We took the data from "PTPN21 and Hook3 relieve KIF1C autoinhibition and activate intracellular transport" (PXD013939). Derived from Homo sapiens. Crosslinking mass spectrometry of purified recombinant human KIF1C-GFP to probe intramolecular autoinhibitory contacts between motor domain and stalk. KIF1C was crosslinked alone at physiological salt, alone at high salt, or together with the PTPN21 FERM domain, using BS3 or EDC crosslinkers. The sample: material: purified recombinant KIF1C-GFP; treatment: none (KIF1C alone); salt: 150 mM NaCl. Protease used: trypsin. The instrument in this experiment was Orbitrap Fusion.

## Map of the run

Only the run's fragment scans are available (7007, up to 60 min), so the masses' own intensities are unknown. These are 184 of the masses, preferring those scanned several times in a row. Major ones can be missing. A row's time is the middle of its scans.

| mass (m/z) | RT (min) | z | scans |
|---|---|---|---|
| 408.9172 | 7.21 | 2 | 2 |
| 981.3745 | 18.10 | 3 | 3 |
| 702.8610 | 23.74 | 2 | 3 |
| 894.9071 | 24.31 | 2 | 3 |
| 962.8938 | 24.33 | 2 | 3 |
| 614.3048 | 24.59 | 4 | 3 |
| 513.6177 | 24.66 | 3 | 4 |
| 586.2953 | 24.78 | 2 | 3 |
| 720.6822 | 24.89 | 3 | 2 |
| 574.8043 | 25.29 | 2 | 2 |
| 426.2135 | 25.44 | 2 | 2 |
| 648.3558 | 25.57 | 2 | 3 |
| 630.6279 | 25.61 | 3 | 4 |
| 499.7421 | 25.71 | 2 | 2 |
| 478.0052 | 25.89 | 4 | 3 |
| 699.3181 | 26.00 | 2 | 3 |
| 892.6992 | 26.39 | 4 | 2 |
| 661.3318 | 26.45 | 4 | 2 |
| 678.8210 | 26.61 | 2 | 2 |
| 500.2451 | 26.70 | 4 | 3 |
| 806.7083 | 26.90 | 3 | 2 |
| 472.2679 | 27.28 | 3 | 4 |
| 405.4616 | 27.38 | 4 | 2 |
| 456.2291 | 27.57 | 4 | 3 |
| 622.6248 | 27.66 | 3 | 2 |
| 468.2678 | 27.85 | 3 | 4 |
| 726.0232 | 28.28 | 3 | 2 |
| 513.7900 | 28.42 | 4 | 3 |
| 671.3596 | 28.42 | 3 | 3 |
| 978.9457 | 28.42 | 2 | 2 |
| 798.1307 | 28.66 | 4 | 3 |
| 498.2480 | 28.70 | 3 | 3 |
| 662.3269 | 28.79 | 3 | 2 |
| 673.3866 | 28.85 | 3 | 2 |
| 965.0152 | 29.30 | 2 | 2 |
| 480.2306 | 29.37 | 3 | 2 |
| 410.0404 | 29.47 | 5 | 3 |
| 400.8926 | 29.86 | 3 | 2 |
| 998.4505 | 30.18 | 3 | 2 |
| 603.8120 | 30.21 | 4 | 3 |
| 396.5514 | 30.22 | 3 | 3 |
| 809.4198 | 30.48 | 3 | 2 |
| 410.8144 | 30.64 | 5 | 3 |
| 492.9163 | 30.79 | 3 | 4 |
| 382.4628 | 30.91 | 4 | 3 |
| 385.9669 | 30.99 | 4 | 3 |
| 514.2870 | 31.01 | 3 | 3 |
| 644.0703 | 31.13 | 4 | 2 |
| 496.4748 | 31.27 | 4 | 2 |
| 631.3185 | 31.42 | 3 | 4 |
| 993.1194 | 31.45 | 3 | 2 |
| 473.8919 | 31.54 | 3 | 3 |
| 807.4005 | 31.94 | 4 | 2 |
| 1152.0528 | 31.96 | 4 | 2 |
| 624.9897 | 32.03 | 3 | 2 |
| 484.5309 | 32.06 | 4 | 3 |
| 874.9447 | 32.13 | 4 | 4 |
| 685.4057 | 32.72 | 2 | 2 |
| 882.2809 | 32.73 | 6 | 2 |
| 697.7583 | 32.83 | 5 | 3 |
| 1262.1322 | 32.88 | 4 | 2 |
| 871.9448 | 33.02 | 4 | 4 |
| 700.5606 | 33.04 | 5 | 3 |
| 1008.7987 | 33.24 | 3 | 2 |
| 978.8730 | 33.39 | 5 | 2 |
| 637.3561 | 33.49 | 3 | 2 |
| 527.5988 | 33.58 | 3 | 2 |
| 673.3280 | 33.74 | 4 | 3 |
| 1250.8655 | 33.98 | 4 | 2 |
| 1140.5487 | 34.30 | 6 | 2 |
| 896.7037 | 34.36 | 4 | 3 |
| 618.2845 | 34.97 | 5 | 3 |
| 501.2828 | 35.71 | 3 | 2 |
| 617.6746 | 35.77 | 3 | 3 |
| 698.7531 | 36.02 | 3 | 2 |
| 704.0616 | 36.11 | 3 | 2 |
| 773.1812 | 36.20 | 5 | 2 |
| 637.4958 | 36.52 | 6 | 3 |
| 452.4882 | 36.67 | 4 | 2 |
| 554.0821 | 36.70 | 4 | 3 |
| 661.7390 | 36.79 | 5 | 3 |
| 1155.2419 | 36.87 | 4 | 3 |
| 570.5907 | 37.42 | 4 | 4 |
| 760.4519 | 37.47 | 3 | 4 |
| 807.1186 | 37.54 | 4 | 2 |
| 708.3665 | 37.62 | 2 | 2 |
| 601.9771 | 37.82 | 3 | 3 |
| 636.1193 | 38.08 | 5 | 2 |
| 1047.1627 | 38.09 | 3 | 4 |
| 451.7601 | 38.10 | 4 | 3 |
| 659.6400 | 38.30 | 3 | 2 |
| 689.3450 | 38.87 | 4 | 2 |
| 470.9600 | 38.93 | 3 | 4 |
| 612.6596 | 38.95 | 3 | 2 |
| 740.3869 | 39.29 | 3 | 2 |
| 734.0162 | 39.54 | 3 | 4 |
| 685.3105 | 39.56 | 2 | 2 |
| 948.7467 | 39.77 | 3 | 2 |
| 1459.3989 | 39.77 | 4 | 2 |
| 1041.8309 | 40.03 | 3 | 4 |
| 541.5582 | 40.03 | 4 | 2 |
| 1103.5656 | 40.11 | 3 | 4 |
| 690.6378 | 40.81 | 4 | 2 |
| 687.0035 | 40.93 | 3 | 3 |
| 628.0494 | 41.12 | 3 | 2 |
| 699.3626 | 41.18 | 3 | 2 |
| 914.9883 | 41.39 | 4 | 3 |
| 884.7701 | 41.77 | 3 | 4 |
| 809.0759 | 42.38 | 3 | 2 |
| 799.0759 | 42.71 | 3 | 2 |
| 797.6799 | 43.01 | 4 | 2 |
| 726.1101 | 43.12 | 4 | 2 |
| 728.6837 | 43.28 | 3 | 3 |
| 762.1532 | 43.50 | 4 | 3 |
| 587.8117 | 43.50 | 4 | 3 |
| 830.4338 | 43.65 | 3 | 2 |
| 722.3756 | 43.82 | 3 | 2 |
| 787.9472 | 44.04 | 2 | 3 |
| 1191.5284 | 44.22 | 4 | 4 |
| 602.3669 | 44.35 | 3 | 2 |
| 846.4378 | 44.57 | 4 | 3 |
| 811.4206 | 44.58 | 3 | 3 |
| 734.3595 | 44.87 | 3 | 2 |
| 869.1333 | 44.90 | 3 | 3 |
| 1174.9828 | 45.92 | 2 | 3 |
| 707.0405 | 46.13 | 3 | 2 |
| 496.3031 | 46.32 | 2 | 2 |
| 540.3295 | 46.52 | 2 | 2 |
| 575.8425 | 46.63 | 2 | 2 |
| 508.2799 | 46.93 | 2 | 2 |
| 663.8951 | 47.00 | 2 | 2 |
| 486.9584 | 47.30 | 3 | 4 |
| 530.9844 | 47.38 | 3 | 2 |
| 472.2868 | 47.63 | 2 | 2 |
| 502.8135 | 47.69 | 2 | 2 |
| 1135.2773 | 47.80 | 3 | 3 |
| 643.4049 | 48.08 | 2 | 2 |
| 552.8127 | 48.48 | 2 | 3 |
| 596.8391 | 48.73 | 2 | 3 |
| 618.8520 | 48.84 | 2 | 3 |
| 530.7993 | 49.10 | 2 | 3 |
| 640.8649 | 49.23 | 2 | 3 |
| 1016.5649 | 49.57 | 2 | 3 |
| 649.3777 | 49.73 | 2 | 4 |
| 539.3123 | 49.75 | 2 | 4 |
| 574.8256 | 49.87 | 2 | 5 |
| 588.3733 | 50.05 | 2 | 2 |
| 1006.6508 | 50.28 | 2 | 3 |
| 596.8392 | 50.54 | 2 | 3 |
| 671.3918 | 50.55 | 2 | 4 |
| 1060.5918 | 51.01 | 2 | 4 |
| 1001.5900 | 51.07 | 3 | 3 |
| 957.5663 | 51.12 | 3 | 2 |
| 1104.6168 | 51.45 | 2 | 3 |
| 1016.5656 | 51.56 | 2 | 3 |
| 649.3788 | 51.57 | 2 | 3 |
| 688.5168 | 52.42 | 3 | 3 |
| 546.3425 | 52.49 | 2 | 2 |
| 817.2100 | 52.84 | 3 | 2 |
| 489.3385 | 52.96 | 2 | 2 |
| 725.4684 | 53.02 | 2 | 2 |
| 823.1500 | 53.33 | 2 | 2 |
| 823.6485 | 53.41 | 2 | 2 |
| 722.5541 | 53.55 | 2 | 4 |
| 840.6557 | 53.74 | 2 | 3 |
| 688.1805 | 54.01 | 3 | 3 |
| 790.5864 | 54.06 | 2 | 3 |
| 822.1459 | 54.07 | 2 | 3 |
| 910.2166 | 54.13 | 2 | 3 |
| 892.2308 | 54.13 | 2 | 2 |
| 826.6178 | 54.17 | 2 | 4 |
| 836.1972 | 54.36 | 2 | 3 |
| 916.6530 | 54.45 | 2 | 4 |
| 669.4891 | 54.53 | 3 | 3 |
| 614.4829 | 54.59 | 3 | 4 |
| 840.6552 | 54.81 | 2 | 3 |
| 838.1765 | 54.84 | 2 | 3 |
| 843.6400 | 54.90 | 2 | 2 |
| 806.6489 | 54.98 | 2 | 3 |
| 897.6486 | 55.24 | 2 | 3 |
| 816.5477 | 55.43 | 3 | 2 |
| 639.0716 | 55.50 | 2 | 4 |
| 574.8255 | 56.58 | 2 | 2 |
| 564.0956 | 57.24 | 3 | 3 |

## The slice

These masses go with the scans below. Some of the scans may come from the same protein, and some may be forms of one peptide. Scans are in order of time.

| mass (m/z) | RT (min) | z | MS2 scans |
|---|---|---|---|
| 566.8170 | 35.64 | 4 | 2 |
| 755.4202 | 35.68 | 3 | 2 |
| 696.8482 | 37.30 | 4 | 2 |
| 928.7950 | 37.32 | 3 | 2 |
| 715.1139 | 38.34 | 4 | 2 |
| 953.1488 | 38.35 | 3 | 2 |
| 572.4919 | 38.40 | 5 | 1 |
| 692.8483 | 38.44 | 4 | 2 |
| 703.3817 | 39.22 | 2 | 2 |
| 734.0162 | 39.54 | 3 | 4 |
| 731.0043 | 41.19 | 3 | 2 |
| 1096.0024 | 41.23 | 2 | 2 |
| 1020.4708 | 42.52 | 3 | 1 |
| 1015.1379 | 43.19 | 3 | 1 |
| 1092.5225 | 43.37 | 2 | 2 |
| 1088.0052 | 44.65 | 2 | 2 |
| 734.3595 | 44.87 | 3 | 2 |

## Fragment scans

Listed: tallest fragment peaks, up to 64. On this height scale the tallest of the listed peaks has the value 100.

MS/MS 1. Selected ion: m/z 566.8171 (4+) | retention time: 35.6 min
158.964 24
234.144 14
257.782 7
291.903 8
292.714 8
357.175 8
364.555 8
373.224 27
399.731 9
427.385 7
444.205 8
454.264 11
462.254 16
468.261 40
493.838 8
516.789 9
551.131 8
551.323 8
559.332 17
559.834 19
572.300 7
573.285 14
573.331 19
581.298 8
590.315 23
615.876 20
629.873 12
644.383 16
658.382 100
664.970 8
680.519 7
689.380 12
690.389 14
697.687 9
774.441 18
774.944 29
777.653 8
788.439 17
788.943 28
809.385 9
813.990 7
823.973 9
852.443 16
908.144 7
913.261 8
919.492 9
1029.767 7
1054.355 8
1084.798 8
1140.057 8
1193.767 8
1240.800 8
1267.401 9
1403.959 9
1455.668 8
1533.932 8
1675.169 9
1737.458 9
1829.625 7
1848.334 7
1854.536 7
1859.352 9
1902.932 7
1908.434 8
Ions assigned: 234.144 = y2+ +SK, 462.254 = y4+ +DL, 590.315 = y5+ +Q, 689.380 = y6+ +V, 852.443 = y7+ +Y, 399.731 = b7++, 468.261 = b8++ +H, 516.789 = b9++ +P, 573.331 = b10++ +I, 629.873 = b11++ +L, 658.382 = b12++ +G, 788.439 = b14++ +PY, 572.300 = y5-H2O+, 573.285 = y5-NH3+, 357.175 = int QDL, 444.205 = int QDLS, 788.943 = b14++ isotope
Possible sequences: {"GSLRVREHPILGPYVQDLSK": 0.99}

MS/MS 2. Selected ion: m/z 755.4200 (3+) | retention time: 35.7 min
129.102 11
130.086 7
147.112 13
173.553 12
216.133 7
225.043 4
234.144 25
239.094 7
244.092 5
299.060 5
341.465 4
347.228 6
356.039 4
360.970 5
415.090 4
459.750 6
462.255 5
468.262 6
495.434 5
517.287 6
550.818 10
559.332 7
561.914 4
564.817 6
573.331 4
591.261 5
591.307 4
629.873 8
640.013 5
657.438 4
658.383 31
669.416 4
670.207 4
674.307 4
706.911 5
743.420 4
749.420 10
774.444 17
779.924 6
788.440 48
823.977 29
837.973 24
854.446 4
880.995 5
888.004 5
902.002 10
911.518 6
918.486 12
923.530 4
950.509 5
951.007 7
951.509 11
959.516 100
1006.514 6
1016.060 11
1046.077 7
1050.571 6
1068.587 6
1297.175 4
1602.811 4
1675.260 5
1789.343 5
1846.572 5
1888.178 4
Same neutral mass as scan 1, at another charge and at about the same time. Shared peaks include scan 1's b8++, b10++, b11++, b12++, b14++, y2+ and y4+.
Ions assigned: 147.112 = y1+ +K, 234.144 = y2+ +S, 347.228 = y3+ +L, 462.255 = y4+ +D, 1006.514 = y9+, 669.416 = b6+, 468.262 = b8++ +EH, 573.331 = b10++ +PI, 629.873 = b11++ +L, 658.383 = b12++ +G, 706.911 = b13++ +P, 788.440 = b14++ +Y, 837.973 = b15++ +V, 902.002 = b16++ +Q, 959.516 = b17++ +D, 1016.060 = b18++ +L, 129.102 = y1-H2O+, 130.086 = y1-NH3+, 216.133 = y2-H2O+, 918.486 = b8-NH3+, 459.750 = b8-NH3++, 564.817 = b10-NH3++, 779.924 = b14-NH3++, 950.509 = b17-H2O++, 951.007 = b17-NH3++, 1050.571 = b19-H2O++, 749.420 = precursor-H2O+++, 244.092 = int QD, 951.509 = b17-NH3++ isotope
Possible sequences: {"GSLRVREHPILGPYVQDLSK": 0.99}

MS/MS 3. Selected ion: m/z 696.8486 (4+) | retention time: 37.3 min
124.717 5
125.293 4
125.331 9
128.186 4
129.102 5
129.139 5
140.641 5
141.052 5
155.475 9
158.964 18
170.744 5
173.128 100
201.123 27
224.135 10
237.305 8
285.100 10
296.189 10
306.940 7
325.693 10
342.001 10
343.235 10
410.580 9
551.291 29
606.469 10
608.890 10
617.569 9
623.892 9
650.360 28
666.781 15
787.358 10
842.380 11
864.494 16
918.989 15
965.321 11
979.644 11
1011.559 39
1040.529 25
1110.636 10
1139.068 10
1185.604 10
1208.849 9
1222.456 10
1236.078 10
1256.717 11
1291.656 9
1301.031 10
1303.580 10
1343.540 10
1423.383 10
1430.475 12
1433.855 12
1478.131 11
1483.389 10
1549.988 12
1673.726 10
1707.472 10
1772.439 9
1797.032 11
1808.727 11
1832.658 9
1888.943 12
Ions assigned: 551.291 = y4+, 650.360 = y5+ +V, 864.494 = y7+ +TI, 1011.559 = y8+ +F, 1110.636 = y9+ +V, 918.989 = y16++, 1040.529 = y18++ +NE, 201.123 = b2+ +TV, 173.128 = a2+
Possible sequences: {"TVAATNM[Oxidation]NETSSRSHAVFTIVFTQR": 0.90}

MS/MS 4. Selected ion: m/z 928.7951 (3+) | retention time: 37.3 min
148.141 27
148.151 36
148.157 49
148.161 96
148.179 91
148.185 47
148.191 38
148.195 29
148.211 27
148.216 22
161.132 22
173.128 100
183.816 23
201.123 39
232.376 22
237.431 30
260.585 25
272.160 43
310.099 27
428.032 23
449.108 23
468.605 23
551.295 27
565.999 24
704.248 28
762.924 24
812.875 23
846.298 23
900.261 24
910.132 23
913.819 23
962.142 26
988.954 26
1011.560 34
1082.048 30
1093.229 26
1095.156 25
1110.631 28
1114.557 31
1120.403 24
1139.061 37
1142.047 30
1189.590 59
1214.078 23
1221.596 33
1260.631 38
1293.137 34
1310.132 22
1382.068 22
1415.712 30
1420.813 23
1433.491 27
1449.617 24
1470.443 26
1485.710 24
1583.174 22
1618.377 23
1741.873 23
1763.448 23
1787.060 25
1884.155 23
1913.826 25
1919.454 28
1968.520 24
Same neutral mass as scan 3, in a different charge state and at about the same time. The peaks in common include scan 3's b2+, y4+, y8+ and y9+.
Ions assigned: 551.295 = y4+, 1011.560 = y8+, 1110.631 = y9+ +V, 1221.596 = y21++, 201.123 = b2+ +TV, 272.160 = b3+ +A, 1189.590 = y21-CH4SO++, 1449.617 = b14-NH3+, 173.128 = a2+
Possible sequences: {"TVAATNM[Oxidation]NETSSRSHAVFTIVFTQR": 0.90}

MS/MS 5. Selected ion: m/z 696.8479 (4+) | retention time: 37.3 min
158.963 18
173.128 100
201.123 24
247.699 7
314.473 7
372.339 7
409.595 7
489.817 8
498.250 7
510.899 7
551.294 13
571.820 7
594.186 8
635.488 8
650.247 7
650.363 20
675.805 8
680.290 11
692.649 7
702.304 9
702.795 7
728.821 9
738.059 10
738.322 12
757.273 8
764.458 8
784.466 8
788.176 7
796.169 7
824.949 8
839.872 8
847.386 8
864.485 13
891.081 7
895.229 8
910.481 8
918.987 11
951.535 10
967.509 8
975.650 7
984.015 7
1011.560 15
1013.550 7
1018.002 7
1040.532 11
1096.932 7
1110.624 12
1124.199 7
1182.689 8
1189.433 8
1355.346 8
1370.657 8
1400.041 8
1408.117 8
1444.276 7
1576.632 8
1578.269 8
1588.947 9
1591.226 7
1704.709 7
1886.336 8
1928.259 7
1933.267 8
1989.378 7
Same neutral mass as scan 4, in a different charge state and at about the same time. The peaks in common include that scan's b2+, y4+, y8+ and y9+.
Ions assigned: 551.294 = y4+, 650.363 = y5+ +V, 864.485 = y7+ +TI, 1011.560 = y8+ +F, 1110.624 = y9+ +V, 824.949 = y14++, 918.987 = y16++ +TS, 1040.532 = y18++ +NE, 201.123 = b2+ +TV, 910.481 = y16-NH3++, 173.128 = a2+
Possible sequences: {"TVAATNM[Oxidation]NETSSRSHAVFTIVFTQR": 0.90}

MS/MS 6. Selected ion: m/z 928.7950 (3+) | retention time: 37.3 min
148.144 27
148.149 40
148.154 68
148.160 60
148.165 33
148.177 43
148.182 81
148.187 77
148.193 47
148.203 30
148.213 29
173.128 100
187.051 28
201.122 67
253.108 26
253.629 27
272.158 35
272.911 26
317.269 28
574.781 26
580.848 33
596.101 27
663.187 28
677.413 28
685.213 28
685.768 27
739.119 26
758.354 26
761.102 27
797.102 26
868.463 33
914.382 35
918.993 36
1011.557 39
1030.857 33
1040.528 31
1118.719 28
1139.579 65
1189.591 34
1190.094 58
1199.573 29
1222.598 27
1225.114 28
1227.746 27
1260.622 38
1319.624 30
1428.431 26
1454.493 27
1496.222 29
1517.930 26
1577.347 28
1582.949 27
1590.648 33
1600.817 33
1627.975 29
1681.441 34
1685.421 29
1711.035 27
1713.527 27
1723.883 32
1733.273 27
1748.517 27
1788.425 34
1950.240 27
Same precursor as scan 4 and at about the same time. The peaks in common include that scan's b2+, b3+ and y8+.
Ions assigned: 1011.557 = y8+, 868.463 = y15++, 918.993 = y16++ +T, 1040.528 = y18++ +NE, 201.122 = b2+ +TV, 272.158 = b3+ +A, 173.128 = a2+
Possible sequences: {"TVAATNM[Oxidation]NETSSRSHAVFTIVFTQR": 0.90}

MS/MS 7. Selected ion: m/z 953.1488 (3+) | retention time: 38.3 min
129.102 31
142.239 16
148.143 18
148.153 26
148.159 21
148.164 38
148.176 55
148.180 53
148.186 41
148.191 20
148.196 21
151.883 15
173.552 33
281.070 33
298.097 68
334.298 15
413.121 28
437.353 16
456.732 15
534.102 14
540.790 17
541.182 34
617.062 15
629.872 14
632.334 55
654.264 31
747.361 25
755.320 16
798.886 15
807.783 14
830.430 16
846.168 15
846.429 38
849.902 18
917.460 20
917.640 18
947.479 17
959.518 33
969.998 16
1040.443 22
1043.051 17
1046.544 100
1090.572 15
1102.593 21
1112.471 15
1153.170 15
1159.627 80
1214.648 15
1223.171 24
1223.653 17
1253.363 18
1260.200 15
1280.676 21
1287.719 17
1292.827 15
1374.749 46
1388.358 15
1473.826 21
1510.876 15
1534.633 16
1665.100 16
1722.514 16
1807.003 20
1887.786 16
Ions assigned: 632.334 = y6+, 747.361 = y7+ +D, 846.429 = y8+ +V, 959.518 = y9+ +L, 1046.544 = y10+ +S, 1159.627 = y11+ +I, 1287.719 = y12+ +K, 1374.749 = y13+ +S, 1473.826 = y14+ +V, 1102.593 = y21++, 1223.171 = y23++ +QL, 1280.676 = y24++ +D, 298.097 = b2+ +C[Carbamidomethyl]H, 413.121 = b3+ +D, 541.182 = b4+ +Q, 654.264 = b5+ +L, 755.320 = b6+ +T, 1040.443 = b9+ +GLD, 849.902 = b15++, 1043.051 = y20-H2O++, 1214.648 = y23-NH3++, 947.479 = precursor-NH3+++
Possible sequences: {"C[Carbamidomethyl]HDQLTGLDSEKVSKISLVDLAGSER": 0.99}

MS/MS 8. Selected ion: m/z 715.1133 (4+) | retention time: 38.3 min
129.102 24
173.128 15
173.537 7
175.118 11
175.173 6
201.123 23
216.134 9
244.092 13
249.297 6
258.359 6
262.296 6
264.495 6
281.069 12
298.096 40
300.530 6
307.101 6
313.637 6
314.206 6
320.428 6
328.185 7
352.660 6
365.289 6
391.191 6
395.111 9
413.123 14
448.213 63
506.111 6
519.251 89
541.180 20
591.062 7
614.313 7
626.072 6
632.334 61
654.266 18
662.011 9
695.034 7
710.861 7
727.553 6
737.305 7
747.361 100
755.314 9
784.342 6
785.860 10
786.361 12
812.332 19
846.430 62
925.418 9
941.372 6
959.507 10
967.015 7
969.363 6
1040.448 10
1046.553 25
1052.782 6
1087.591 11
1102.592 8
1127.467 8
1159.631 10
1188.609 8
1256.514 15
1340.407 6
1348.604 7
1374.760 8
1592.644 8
The same neutral mass as scan 7, at another charge and at about the same time. Shared peaks include that scan's y6+, y7+, y8+, y9+, y10+, y11+, y13+ and y21++.
Ions assigned: 175.118 = y1+ +R, 391.191 = y3+ +SE, 448.213 = y4+ +G, 519.251 = y5+ +A, 632.334 = y6+ +L, 747.361 = y7+ +D, 846.430 = y8+ +V, 959.507 = y9+ +L, 1046.553 = y10+ +S, 1159.631 = y11+ +I, 1374.760 = y13+ +SK, 967.015 = y18++, 1102.592 = y21++ +TGL, 298.096 = b2+ +C[Carbamidomethyl]H, 413.123 = b3+ +D, 541.180 = b4+ +Q, 654.266 = b5+ +L, 755.314 = b6+ +T, 812.332 = b7+ +G, 925.418 = b8+ +L, 1040.448 = b9+ +D, 1127.467 = b10+ +S, 1256.514 = b11+ +E, 785.860 = b14++ +KVS, 395.111 = b3-H2O+, 737.305 = b6-H2O+, 784.342 = a7+, 710.861 = precursor-NH3++++, 173.128 = int IS-CO, 201.123 = int IS, 216.134 = int SK, 244.092 = int DQ, 314.206 = int ISL, 328.185 = int LVD, 786.361 = b14++ isotope
Possible sequences: {"C[Carbamidomethyl]HDQLTGLDSEKVSKISLVDLAGSER": 0.99}

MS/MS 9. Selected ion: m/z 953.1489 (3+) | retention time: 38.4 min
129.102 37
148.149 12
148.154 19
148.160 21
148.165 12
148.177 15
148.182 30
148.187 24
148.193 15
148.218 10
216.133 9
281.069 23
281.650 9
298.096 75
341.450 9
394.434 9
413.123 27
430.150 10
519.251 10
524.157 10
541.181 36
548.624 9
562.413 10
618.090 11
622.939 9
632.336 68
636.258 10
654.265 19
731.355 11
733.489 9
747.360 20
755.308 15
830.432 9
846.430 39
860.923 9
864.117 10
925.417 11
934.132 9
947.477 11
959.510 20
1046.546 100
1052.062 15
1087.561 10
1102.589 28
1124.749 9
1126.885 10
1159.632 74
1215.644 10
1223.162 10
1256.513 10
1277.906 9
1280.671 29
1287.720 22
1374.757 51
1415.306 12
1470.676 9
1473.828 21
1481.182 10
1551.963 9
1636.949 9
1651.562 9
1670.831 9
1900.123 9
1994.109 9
The same precursor as scan 7 and at about the same time. Recurring here: that scan's y10+, y11+, y12+, y13+, y14+, y21++, y23++ and y24++.
Ions assigned: 519.251 = y5+, 632.336 = y6+ +L, 747.360 = y7+ +D, 846.430 = y8+ +V, 959.510 = y9+ +L, 1046.546 = y10+ +S, 1159.632 = y11+ +I, 1287.720 = y12+ +K, 1374.757 = y13+ +S, 1473.828 = y14+ +V, 1052.062 = y20++, 1102.589 = y21++ +T, 1223.162 = y23++ +QL, 1280.671 = y24++ +D, 298.096 = b2+ +C[Carbamidomethyl]H, 413.123 = b3+ +D, 541.181 = b4+ +Q, 654.265 = b5+ +L, 755.308 = b6+ +T, 925.417 = b8+ +GL, 1256.513 = b11+ +DSE, 524.157 = b4-NH3+, 636.258 = b5-H2O+, 947.477 = precursor-NH3+++, 216.133 = int SK
Possible sequences: {"C[Carbamidomethyl]HDQLTGLDSEKVSKISLVDLAGSER": 0.99}

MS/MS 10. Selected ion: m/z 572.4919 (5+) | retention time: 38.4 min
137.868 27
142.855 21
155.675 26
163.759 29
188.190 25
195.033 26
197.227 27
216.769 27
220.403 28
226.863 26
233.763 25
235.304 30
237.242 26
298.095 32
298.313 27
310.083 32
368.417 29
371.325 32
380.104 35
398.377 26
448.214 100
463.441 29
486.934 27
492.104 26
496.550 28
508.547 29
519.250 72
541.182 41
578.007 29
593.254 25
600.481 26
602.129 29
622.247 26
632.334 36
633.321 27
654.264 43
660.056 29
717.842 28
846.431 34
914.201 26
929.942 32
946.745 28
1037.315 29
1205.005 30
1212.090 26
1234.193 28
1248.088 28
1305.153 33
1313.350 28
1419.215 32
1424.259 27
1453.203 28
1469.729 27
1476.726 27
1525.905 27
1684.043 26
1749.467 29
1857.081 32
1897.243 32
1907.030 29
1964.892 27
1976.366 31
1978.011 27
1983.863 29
Ions assigned: 448.214 = y4+, 519.250 = y5+ +A, 632.334 = y6+ +L, 846.431 = y8+ +VD, 298.095 = b2+ +C[Carbamidomethyl]H, 541.182 = b4+ +DQ, 654.264 = b5+ +L
Possible sequences: {"C[Carbamidomethyl]HDQLTGLDSEKVSKISLVDLAGSER selected as M+1": 0.90}

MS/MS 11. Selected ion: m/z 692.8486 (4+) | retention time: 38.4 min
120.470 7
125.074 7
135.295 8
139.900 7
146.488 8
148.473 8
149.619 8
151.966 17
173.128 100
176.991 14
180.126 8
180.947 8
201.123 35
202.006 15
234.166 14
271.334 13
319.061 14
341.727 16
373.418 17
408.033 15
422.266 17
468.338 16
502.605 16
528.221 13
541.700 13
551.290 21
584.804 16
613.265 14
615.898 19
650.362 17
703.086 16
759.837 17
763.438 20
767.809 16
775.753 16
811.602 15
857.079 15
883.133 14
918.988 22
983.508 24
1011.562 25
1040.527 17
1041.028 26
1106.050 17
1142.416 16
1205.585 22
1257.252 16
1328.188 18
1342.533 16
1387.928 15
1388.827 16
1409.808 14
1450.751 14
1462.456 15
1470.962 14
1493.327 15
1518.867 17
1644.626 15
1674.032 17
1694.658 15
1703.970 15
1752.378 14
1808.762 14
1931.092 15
Against scan 5, the neutral mass is about 16.00 Da lighter. Recurring here: that scan's b2+, y4+, y5+, y8+, y16++ and y18++.
Ions assigned: 551.290 = y4+, 650.362 = y5+ +V, 763.438 = y6+ +I, 1011.562 = y8+ +FT, 918.988 = y16++, 983.508 = y17++ +E, 1040.527 = y18++ +N, 1106.050 = y19++ +M, 201.123 = b2+ +TV, 173.128 = a2+, 1041.028 = y18++ isotope
Possible sequences: {"TVAATNMNETSSRSHAVFTIVFTQR": 0.90}

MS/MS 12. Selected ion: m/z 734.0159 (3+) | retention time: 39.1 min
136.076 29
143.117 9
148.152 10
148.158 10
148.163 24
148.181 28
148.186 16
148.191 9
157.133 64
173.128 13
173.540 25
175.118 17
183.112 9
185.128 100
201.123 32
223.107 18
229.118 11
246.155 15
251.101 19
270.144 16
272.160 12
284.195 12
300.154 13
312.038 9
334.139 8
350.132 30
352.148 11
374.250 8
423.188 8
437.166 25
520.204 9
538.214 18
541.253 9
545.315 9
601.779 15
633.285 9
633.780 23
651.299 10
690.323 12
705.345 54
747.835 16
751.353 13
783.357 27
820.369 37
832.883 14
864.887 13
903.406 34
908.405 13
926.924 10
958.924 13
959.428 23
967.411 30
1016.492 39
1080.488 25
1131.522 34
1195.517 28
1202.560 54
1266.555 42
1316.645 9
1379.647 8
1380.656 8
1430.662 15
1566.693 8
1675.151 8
Ions assigned: 175.118 = y1+ +R, 246.155 = y2+ +A, 374.250 = y3+ +K, 545.315 = y5+ +GN, 705.345 = y6+ +C[Carbamidomethyl], 820.369 = y7+ +D, 967.411 = y8+ +M[Oxidation], 1080.488 = y9+ +L, 1195.517 = y10+ +D, 1266.555 = y11+ +A, 633.780 = y11++, 1379.647 = y12+ +I, 690.323 = y12++, 747.835 = y13++ +D, 783.357 = y14++ +A, 864.887 = y15++ +Y, 908.405 = y16++ +S, 958.924 = y17++ +T, 185.128 = b2+ +LA, 284.195 = b3+ +V, 1380.656 = b13+, 903.406 = y8-CH4SO+, 1016.492 = y9-CH4SO+, 1131.522 = y10-CH4SO+, 1202.560 = y11-CH4SO+, 601.779 = y11-CH4SO++, 1430.662 = y13-CH4SO+, 751.353 = y14-CH4SO++, 832.883 = y15-CH4SO++, 926.924 = y17-CH4SO++, 157.133 = a2+, 173.128 = int VT-CO, 183.112 = int VT-H2O, 201.123 = int VT, 223.107 = int SY-CO, 229.118 = int DI, 251.101 = int SY, 272.160 = int AVT, 300.154 = int ADI, 334.139 = int TSY-H2O, 350.132 = int YAD, 352.148 = int TSY, 423.188 = int TSYA, 437.166 = int SYAD, 136.076 = Y immonium, 959.428 = y17++ isotope
Possible sequences: {"LAVTSYADIADLM[Oxidation]DC[Carbamidomethyl]GNKAR": 0.99}

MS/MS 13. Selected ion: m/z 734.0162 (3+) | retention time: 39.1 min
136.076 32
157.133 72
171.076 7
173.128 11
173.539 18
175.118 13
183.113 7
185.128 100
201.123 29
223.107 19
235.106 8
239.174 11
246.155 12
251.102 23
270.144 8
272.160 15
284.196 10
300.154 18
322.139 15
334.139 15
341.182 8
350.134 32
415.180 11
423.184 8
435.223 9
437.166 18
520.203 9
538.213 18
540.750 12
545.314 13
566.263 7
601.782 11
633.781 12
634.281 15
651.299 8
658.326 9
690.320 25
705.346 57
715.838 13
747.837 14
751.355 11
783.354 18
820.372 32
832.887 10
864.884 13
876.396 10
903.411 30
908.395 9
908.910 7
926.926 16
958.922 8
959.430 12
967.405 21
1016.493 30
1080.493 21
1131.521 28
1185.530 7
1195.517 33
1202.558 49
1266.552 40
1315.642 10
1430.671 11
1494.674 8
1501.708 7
The same precursor as scan 12 and at about the same time. The peaks in common include that scan's y11+, y11++, y12++, y13++, y14++, y15++, y16++ and y17++.
Ions assigned: 175.118 = y1+ +R, 246.155 = y2+ +A, 545.314 = y5+ +GNK, 705.346 = y6+ +C[Carbamidomethyl], 820.372 = y7+ +D, 967.405 = y8+ +M[Oxidation], 1080.493 = y9+ +L, 540.750 = y9++, 1195.517 = y10+ +D, 1266.552 = y11+ +A, 633.781 = y11++, 690.320 = y12++ +I, 1494.674 = y13+ +D, 747.837 = y13++, 783.354 = y14++ +A, 864.884 = y15++ +Y, 908.395 = y16++ +S, 958.922 = y17++ +T, 185.128 = b2+ +LA, 284.196 = b3+ +V, 903.411 = y8-CH4SO+, 1016.493 = y9-CH4SO+, 1131.521 = y10-CH4SO+, 1202.558 = y11-CH4SO+, 601.782 = y11-CH4SO++, 1315.642 = y12-CH4SO+, 658.326 = y12-CH4SO++, 1430.671 = y13-CH4SO+, 715.838 = y13-CH4SO++, 1501.708 = y14-CH4SO+, 751.355 = y14-CH4SO++, 832.887 = y15-CH4SO++, 876.396 = y16-CH4SO++, 926.926 = y17-CH4SO++, 157.133 = a2+, 173.128 = int VT-CO, 183.113 = int VT-H2O, 201.123 = int VT, 223.107 = int SY-CO, 235.106 = int YA, 251.102 = int SY, 272.160 = int AVT, 300.154 = int ADI, 322.139 = int SYA, 350.134 = int YAD, 415.180 = int DIAD, 423.184 = int TSYA, 437.166 = int SYAD, 136.076 = Y immonium, 634.281 = y11++ isotope, 959.430 = y17++ isotope
Possible sequences: {"LAVTSYADIADLM[Oxidation]DC[Carbamidomethyl]GNKAR": 0.99}

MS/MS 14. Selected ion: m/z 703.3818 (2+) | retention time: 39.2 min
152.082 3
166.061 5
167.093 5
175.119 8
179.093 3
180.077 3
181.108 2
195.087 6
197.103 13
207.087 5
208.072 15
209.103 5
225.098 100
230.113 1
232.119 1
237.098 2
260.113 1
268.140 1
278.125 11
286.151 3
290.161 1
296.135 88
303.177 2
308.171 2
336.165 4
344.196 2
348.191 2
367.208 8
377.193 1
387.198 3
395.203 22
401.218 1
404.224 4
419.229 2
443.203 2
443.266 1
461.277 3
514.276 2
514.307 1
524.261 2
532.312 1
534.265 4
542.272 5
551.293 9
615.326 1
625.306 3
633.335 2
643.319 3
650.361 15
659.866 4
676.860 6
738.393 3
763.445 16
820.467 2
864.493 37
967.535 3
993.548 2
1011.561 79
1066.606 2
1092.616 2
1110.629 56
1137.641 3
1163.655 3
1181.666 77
Relative to scan 11, this peptide measures about 1362.62 Da lighter. Shared peaks include that scan's y4+, y5+, y6+ and y8+.
Ions assigned: 175.119 = y1+ +R, 303.177 = y2+ +Q, 404.224 = y3+ +T, 551.293 = y4+ +F, 650.361 = y5+ +V, 763.445 = y6+ +I, 864.493 = y7+ +T, 1011.561 = y8+ +F, 1110.629 = y9+ +V, 1181.666 = y10+ +A, 659.866 = y11++ +H, 225.098 = b2+ +SH, 296.135 = b3+ +A, 395.203 = b4+ +V, 542.272 = b5+ +F, 643.319 = b6+ +T, 286.151 = y2-NH3+, 387.198 = y3-NH3+, 534.265 = y4-NH3+, 633.335 = y5-NH3+, 993.548 = y8-H2O+, 1092.616 = y9-H2O+, 1163.655 = y10-H2O+, 207.087 = b2-H2O+, 278.125 = b3-H2O+, 377.193 = b4-H2O+, 524.261 = b5-H2O+, 625.306 = b6-H2O+, 738.393 = b7-H2O+, 197.103 = a2+, 268.140 = a3+, 367.208 = a4+, 514.276 = a5+, 615.326 = a6+, 181.108 = int HA-CO, 209.103 = int HA, 230.113 = int TQ, 308.171 = int HAV, 348.191 = int VFT, 419.229 = int AVFT, 461.277 = int VFTI
Possible sequences: {"SHAVFTIVFTQR": 0.99}

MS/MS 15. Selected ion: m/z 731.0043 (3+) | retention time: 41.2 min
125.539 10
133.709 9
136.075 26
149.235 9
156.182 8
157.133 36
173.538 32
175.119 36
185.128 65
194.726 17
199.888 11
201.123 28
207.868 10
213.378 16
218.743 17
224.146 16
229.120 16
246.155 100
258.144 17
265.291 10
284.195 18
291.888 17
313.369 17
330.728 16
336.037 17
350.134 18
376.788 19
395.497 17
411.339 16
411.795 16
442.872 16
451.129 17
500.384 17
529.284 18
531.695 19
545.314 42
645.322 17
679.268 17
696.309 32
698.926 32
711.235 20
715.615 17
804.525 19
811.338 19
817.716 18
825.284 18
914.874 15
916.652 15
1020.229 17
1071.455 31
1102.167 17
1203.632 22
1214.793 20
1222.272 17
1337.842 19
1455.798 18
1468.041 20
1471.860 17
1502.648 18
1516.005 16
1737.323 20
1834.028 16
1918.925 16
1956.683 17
Ions assigned: 175.119 = y1+ +R, 246.155 = y2+ +A, 545.314 = y5+ +GNK, 696.309 = y6+ +C[Trioxidation], 811.338 = y7+ +D, 1071.455 = y9+ +LM[Oxidation], 185.128 = b2+ +LA, 284.195 = b3+ +V, 157.133 = a2+, 350.134 = int YAD, 136.075 = Y immonium
Possible sequences: {"LAVTSYADIADLM[Oxidation]DC[Trioxidation]GNKAR": 0.40}

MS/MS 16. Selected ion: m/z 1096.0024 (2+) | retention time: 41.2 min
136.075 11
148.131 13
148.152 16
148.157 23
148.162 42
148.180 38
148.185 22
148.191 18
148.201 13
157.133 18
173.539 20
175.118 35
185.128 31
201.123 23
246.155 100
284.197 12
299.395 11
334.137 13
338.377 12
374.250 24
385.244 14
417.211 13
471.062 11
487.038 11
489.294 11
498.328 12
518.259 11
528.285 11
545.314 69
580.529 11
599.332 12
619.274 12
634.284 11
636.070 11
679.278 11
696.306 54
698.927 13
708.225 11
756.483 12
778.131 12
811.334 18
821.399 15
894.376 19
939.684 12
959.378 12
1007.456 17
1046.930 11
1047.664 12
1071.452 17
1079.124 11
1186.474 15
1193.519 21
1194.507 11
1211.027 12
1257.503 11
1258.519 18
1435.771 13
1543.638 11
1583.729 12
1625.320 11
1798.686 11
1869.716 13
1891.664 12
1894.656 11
Against scan 12, the neutral mass is about 9.04 Da lighter. Shared peaks include scan 12's b2+, b3+, y1+, y2+, y3+ and y5+. Shifted by that mass: that scan's y6+ to 696.306, y7+ to 811.334, y9+ to 1071.452, y10+ to 1186.474.
Ions assigned: 175.118 = y1+ +R, 246.155 = y2+ +A, 374.250 = y3+ +K, 545.314 = y5+ +GN, 696.306 = y6+ +C[Trioxidation], 811.334 = y7+ +D, 1071.452 = y9+ +LM[Oxidation], 1186.474 = y10+ +D, 185.128 = b2+ +LA, 284.197 = b3+ +V, 385.244 = b4+ +T, 821.399 = b8+, 528.285 = y5-NH3+, 679.278 = y6-NH3+, 1007.456 = y9-CH4SO+, 1193.519 = y11-CH4SO+, 157.133 = a2+, 201.123 = int VT, 136.075 = Y immonium
Possible sequences: {"LAVTSYADIADLM[Oxidation]DC[Trioxidation]GNKAR": 0.90}

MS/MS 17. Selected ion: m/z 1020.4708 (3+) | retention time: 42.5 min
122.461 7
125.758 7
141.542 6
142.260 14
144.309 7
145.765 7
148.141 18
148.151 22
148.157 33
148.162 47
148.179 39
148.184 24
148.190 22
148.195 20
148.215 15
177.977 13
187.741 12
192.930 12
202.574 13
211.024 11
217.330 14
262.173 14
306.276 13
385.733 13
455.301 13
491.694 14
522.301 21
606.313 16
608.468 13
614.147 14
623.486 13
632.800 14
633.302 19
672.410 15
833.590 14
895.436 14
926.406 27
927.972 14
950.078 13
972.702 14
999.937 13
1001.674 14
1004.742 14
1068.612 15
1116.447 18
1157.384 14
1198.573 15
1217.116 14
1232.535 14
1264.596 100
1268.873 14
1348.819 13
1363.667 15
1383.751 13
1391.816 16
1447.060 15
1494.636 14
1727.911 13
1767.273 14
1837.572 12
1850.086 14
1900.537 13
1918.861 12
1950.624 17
Ions assigned: 522.301 = y4+, 926.406 = y7+ +C[Carbamidomethyl]ED, 1264.596 = y10+ +PQL, 632.800 = y10++, 1363.667 = y11+ +V, 895.436 = y15++, 1116.447 = b9+, 1198.573 = y21-H2O++, 633.302 = y10++ isotope
Possible sequences: {"SYTM[Oxidation]M[Oxidation]GRQEPGQQGIVPQLC[Carbamidomethyl]EDLFSR": 0.60}

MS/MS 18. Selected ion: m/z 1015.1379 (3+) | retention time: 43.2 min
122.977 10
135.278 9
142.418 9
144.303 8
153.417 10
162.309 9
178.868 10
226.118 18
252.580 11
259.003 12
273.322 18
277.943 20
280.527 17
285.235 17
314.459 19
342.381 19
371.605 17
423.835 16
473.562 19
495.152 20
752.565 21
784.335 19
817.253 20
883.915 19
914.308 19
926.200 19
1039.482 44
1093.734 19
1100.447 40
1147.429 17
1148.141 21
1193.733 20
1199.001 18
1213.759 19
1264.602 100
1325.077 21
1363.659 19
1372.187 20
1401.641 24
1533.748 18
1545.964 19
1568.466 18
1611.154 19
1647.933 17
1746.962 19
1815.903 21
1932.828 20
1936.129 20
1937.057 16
Ions assigned: 1039.482 = y8+, 1264.602 = y10+ +PQ, 1363.659 = y11+ +V, 1533.748 = y13+ +GI, 1100.447 = b9+, 784.335 = b14++
Possible sequences: {"SYTM[Oxidation]MGRQEPGQQGIVPQLC[Carbamidomethyl]EDLFSR": 0.30, "SYTMM[Oxidation]GRQEPGQQGIVPQLC[Carbamidomethyl]EDLFSR": 0.30}
Positional isomers that this scan does not fully resolve.

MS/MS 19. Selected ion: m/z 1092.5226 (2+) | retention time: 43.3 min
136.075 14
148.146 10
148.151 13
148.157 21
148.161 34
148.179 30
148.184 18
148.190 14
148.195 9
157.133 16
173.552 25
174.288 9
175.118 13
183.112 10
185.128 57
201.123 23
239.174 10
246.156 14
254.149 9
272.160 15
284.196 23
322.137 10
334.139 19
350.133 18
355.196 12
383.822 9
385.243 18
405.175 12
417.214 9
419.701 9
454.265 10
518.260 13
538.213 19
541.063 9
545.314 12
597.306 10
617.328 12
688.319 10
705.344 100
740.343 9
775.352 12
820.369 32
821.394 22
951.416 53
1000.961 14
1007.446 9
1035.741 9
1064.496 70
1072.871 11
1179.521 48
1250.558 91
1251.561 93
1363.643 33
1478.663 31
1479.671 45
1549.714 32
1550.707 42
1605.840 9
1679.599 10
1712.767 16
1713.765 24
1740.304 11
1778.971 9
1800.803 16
Compared with scan 12, this peptide measures about 16.00 Da lighter. Recurring here: scan 12's b2+, b3+, y1+, y2+, y5+, y6+ and y7+. Moved by the same mass: scan 12's y8+ to 951.416, y9+ to 1064.496, y10+ to 1179.521, y11+ to 1250.558, y12+ to 1363.643.
Ions assigned: 175.118 = y1+ +R, 246.156 = y2+ +A, 545.314 = y5+ +GNK, 705.344 = y6+ +C[Carbamidomethyl], 820.369 = y7+ +D, 951.416 = y8+ +M, 1064.496 = y9+ +L, 1179.521 = y10+ +D, 1250.558 = y11+ +A, 1363.643 = y12+ +I, 1478.663 = y13+ +D, 1549.714 = y14+ +A, 775.352 = y14++, 1712.767 = y15+ +Y, 185.128 = b2+ +LA, 284.196 = b3+ +V, 385.243 = b4+ +T, 821.394 = b8+, 688.319 = y6-NH3+, 454.265 = b5-H2O+, 617.328 = b6-H2O+, 157.133 = a2+, 183.112 = int VT-H2O, 201.123 = int VT, 254.149 = int AVT-H2O, 272.160 = int AVT, 322.137 = int SYA, 350.133 = int YAD, 136.075 = Y immonium, 1251.561 = y11+ isotope, 1479.671 = y13+ isotope, 1550.707 = y14+ isotope, 1713.765 = y15+ isotope
Possible sequences: {"LAVTSYADIADLMDC[Carbamidomethyl]GNKAR": 0.99}

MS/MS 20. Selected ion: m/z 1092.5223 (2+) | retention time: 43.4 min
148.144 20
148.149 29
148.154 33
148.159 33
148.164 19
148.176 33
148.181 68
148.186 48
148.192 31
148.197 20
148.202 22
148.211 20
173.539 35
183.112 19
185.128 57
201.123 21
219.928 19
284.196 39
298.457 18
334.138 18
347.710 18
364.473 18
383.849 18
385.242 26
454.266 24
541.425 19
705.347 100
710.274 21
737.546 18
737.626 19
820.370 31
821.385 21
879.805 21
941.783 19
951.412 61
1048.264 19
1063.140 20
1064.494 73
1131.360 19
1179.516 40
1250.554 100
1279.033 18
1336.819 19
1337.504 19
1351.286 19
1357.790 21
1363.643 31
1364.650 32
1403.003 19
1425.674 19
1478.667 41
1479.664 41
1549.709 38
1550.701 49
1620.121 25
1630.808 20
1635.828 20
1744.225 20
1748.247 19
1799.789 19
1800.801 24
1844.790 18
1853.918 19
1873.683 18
The same precursor as scan 19 and at about the same time. The peaks in common include that scan's y7+, y8+, y9+, y10+, y11+, y12+, y13+ and y14+.
Ions assigned: 705.347 = y6+, 820.370 = y7+ +D, 951.412 = y8+ +M, 1064.494 = y9+ +L, 1179.516 = y10+ +D, 1250.554 = y11+ +A, 1363.643 = y12+ +I, 1478.667 = y13+ +D, 1549.709 = y14+ +A, 1799.789 = y16+ +SY, 185.128 = b2+ +LA, 284.196 = b3+ +V, 385.242 = b4+ +T, 454.266 = b5-H2O+, 1364.650 = y12+ isotope, 1479.664 = y13+ isotope, 1550.701 = y14+ isotope, 1800.801 = y16+ isotope
Possible sequences: {"LAVTSYADIADLMDC[Carbamidomethyl]GNKAR": 0.99}

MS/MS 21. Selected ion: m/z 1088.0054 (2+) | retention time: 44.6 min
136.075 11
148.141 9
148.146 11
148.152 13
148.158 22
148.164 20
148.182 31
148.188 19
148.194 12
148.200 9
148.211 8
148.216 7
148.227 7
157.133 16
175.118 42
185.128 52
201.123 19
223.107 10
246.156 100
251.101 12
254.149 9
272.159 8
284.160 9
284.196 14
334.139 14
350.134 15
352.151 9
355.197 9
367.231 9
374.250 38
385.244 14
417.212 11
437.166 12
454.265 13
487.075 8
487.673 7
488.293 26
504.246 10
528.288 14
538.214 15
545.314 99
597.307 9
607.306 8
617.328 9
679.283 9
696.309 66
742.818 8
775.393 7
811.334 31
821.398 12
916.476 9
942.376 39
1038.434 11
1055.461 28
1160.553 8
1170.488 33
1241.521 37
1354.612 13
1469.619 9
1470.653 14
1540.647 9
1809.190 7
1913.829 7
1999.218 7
Relative to scan 20, the neutral mass is about 9.03 Da lighter. Recurring here: that scan's b2+, b3+ and b4+. Moved by the same mass: scan 20's y6+ to 696.309, y7+ to 811.334, y8+ to 942.376, y9+ to 1055.461, y10+ to 1170.488.
Ions assigned: 175.118 = y1+ +R, 246.156 = y2+ +A, 374.250 = y3+ +K, 488.293 = y4+ +N, 545.314 = y5+ +G, 696.309 = y6+ +C[Trioxidation], 811.334 = y7+ +D, 942.376 = y8+ +M, 1055.461 = y9+ +L, 1170.488 = y10+ +D, 1241.521 = y11+ +A, 1354.612 = y12+ +I, 1469.619 = y13+ +D, 185.128 = b2+ +LA, 284.196 = b3+ +V, 385.244 = b4+ +T, 821.398 = b8+, 528.288 = y5-NH3+, 679.283 = y6-NH3+, 1038.434 = y9-NH3+, 367.231 = b4-H2O+, 454.265 = b5-H2O+, 617.328 = b6-H2O+, 916.476 = b9-H2O+, 157.133 = a2+, 201.123 = int VT, 223.107 = int SY-CO, 251.101 = int SY, 254.149 = int AVT-H2O, 272.159 = int AVT, 334.139 = int TSY-H2O, 350.134 = int YAD, 352.151 = int TSY, 437.166 = int SYAD, 136.075 = Y immonium
Possible sequences: {"LAVTSYADIADLMDC[Trioxidation]GNKAR": 0.90}

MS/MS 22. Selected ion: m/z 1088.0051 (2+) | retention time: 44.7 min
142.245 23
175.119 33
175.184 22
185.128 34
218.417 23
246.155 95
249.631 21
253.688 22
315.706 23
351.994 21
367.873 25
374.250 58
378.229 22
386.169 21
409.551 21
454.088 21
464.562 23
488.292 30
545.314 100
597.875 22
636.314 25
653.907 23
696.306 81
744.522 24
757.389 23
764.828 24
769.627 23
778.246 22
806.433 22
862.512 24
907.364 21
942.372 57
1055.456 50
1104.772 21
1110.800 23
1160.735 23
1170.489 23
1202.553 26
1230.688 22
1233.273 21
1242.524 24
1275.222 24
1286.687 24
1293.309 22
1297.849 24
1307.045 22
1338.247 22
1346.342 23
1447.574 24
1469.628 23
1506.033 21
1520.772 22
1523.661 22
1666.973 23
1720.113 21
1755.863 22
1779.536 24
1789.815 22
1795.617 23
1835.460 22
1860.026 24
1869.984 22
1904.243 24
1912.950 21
Same precursor as scan 21 and at about the same time. Shared peaks include scan 21's y3+, y4+, y5+, y6+, y8+, y9+, y10+ and y13+.
Ions assigned: 175.119 = y1+ +R, 246.155 = y2+ +A, 374.250 = y3+ +K, 488.292 = y4+ +N, 545.314 = y5+ +G, 696.306 = y6+ +C[Trioxidation], 942.372 = y8+ +MD, 1055.456 = y9+ +L, 1170.489 = y10+ +D, 1469.628 = y13+ +DIA, 185.128 = b2+ +LA
Possible sequences: {"LAVTSYADIADLMDC[Trioxidation]GNKAR": 0.90}

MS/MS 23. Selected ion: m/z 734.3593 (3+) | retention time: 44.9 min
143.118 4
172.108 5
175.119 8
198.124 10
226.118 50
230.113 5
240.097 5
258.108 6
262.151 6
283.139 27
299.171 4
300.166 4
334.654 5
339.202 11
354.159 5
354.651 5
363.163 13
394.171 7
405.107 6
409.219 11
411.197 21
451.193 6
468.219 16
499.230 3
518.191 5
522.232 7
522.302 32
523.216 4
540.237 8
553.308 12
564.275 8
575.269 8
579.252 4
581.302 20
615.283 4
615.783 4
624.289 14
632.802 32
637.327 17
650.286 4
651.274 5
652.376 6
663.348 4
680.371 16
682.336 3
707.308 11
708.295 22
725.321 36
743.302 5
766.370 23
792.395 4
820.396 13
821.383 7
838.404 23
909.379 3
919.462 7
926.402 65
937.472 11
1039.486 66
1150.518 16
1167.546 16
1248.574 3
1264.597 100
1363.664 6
Ions assigned: 175.119 = y1+ +R, 262.151 = y2+ +S, 409.219 = y3+ +F, 522.302 = y4+ +L, 637.327 = y5+ +D, 766.370 = y6+ +E, 926.402 = y7+ +C[Carbamidomethyl], 1039.486 = y8+ +L, 1167.546 = y9+ +Q, 1264.597 = y10+ +P, 632.802 = y10++, 1363.664 = y11+ +V, 682.336 = y11++, 258.108 = b2+ +QE, 540.237 = b5+ +PGQ, 725.321 = b7+ +QG, 838.404 = b8+ +I, 937.472 = b9+ +V, 909.379 = y7-NH3+, 1150.518 = y9-NH3+, 575.269 = y9-H2O++, 624.289 = y10-NH3++, 240.097 = b2-H2O+, 394.171 = b4-H2O+, 522.232 = b5-H2O+, 523.216 = b5-NH3+, 650.286 = b6-H2O+, 651.274 = b6-NH3+, 707.308 = b7-H2O+, 708.295 = b7-NH3+, 820.396 = b8-H2O+, 821.383 = b8-NH3+, 919.462 = b9-H2O+, 230.113 = a2+, 198.124 = int PQ-CO, 226.118 = int PQ, 283.139 = int PGQ, 299.171 = int QGI, 339.202 = int PQL, 405.107 = int C[Carbamidomethyl]ED, 411.197 = int PGQQ, 468.219 = int PGQQG, 499.230 = int PQLC[Carbamidomethyl], 518.191 = int LC[Carbamidomethyl]ED, 581.302 = int PGQQGI, 743.302 = int PQLC[Carbamidomethyl]ED
Possible sequences: {"QEPGQQGIVPQLC[Carbamidomethyl]EDLFSR": 0.99}

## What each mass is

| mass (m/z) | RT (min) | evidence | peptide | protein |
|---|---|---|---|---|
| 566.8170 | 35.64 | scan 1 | GSLRVREHPILGPYVQDLSK | KIF1C |
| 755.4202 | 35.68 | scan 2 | GSLRVREHPILGPYVQDLSK | KIF1C |
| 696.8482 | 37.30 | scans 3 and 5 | TVAATNM[Oxidation]NETSSRSHAVFTIVFTQR | KIF1C |
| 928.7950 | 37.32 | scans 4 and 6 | TVAATNM[Oxidation]NETSSRSHAVFTIVFTQR | KIF1C |
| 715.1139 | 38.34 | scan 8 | C[Carbamidomethyl]HDQLTGLDSEKVSKISLVDLAGSER | KIF1C |
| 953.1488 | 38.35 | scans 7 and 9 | C[Carbamidomethyl]HDQLTGLDSEKVSKISLVDLAGSER | KIF1C |
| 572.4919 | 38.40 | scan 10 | C[Carbamidomethyl]HDQLTGLDSEKVSKISLVDLAGSER selected as M+1 | KIF1C |
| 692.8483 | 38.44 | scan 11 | TVAATNMNETSSRSHAVFTIVFTQR | KIF1C |
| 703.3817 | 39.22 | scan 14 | SHAVFTIVFTQR | KIF1C |
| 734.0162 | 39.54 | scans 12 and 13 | LAVTSYADIADLM[Oxidation]DC[Carbamidomethyl]GNKAR | KIF1C |
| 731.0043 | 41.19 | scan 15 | LAVTSYADIADLM[Oxidation]DC[Trioxidation]GNKAR (only a guess) | KIF1C, if the peptide is right |
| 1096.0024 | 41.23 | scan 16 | LAVTSYADIADLM[Oxidation]DC[Trioxidation]GNKAR | KIF1C |
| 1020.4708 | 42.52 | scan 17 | SYTM[Oxidation]M[Oxidation]GRQEPGQQGIVPQLC[Carbamidomethyl]EDLFSR (uncertain) | KIF1C, if the peptide is right |
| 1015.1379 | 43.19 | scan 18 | SYTM[Oxidation]MGRQEPGQQGIVPQLC[Carbamidomethyl]EDLFSR (only a guess) | KIF1C, if the peptide is right |
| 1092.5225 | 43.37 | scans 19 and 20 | LAVTSYADIADLMDC[Carbamidomethyl]GNKAR | KIF1C |
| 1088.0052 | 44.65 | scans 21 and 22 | LAVTSYADIADLMDC[Trioxidation]GNKAR | KIF1C |
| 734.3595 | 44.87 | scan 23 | QEPGQQGIVPQLC[Carbamidomethyl]EDLFSR | KIF1C |

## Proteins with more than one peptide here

- Scans 1, 2, 3, 4, 5, 6, 7, 8, 9, 10, 11, 12, 13, 14, 16, 19, 20, 21, 22 and 23: 6 peptides of Kinesin-like protein KIF1C (KIF1C, O43896). These scans cover residues 111-129 and 164-254 of its 1103 residues. Scans 15, 17 and 18 may belong here too.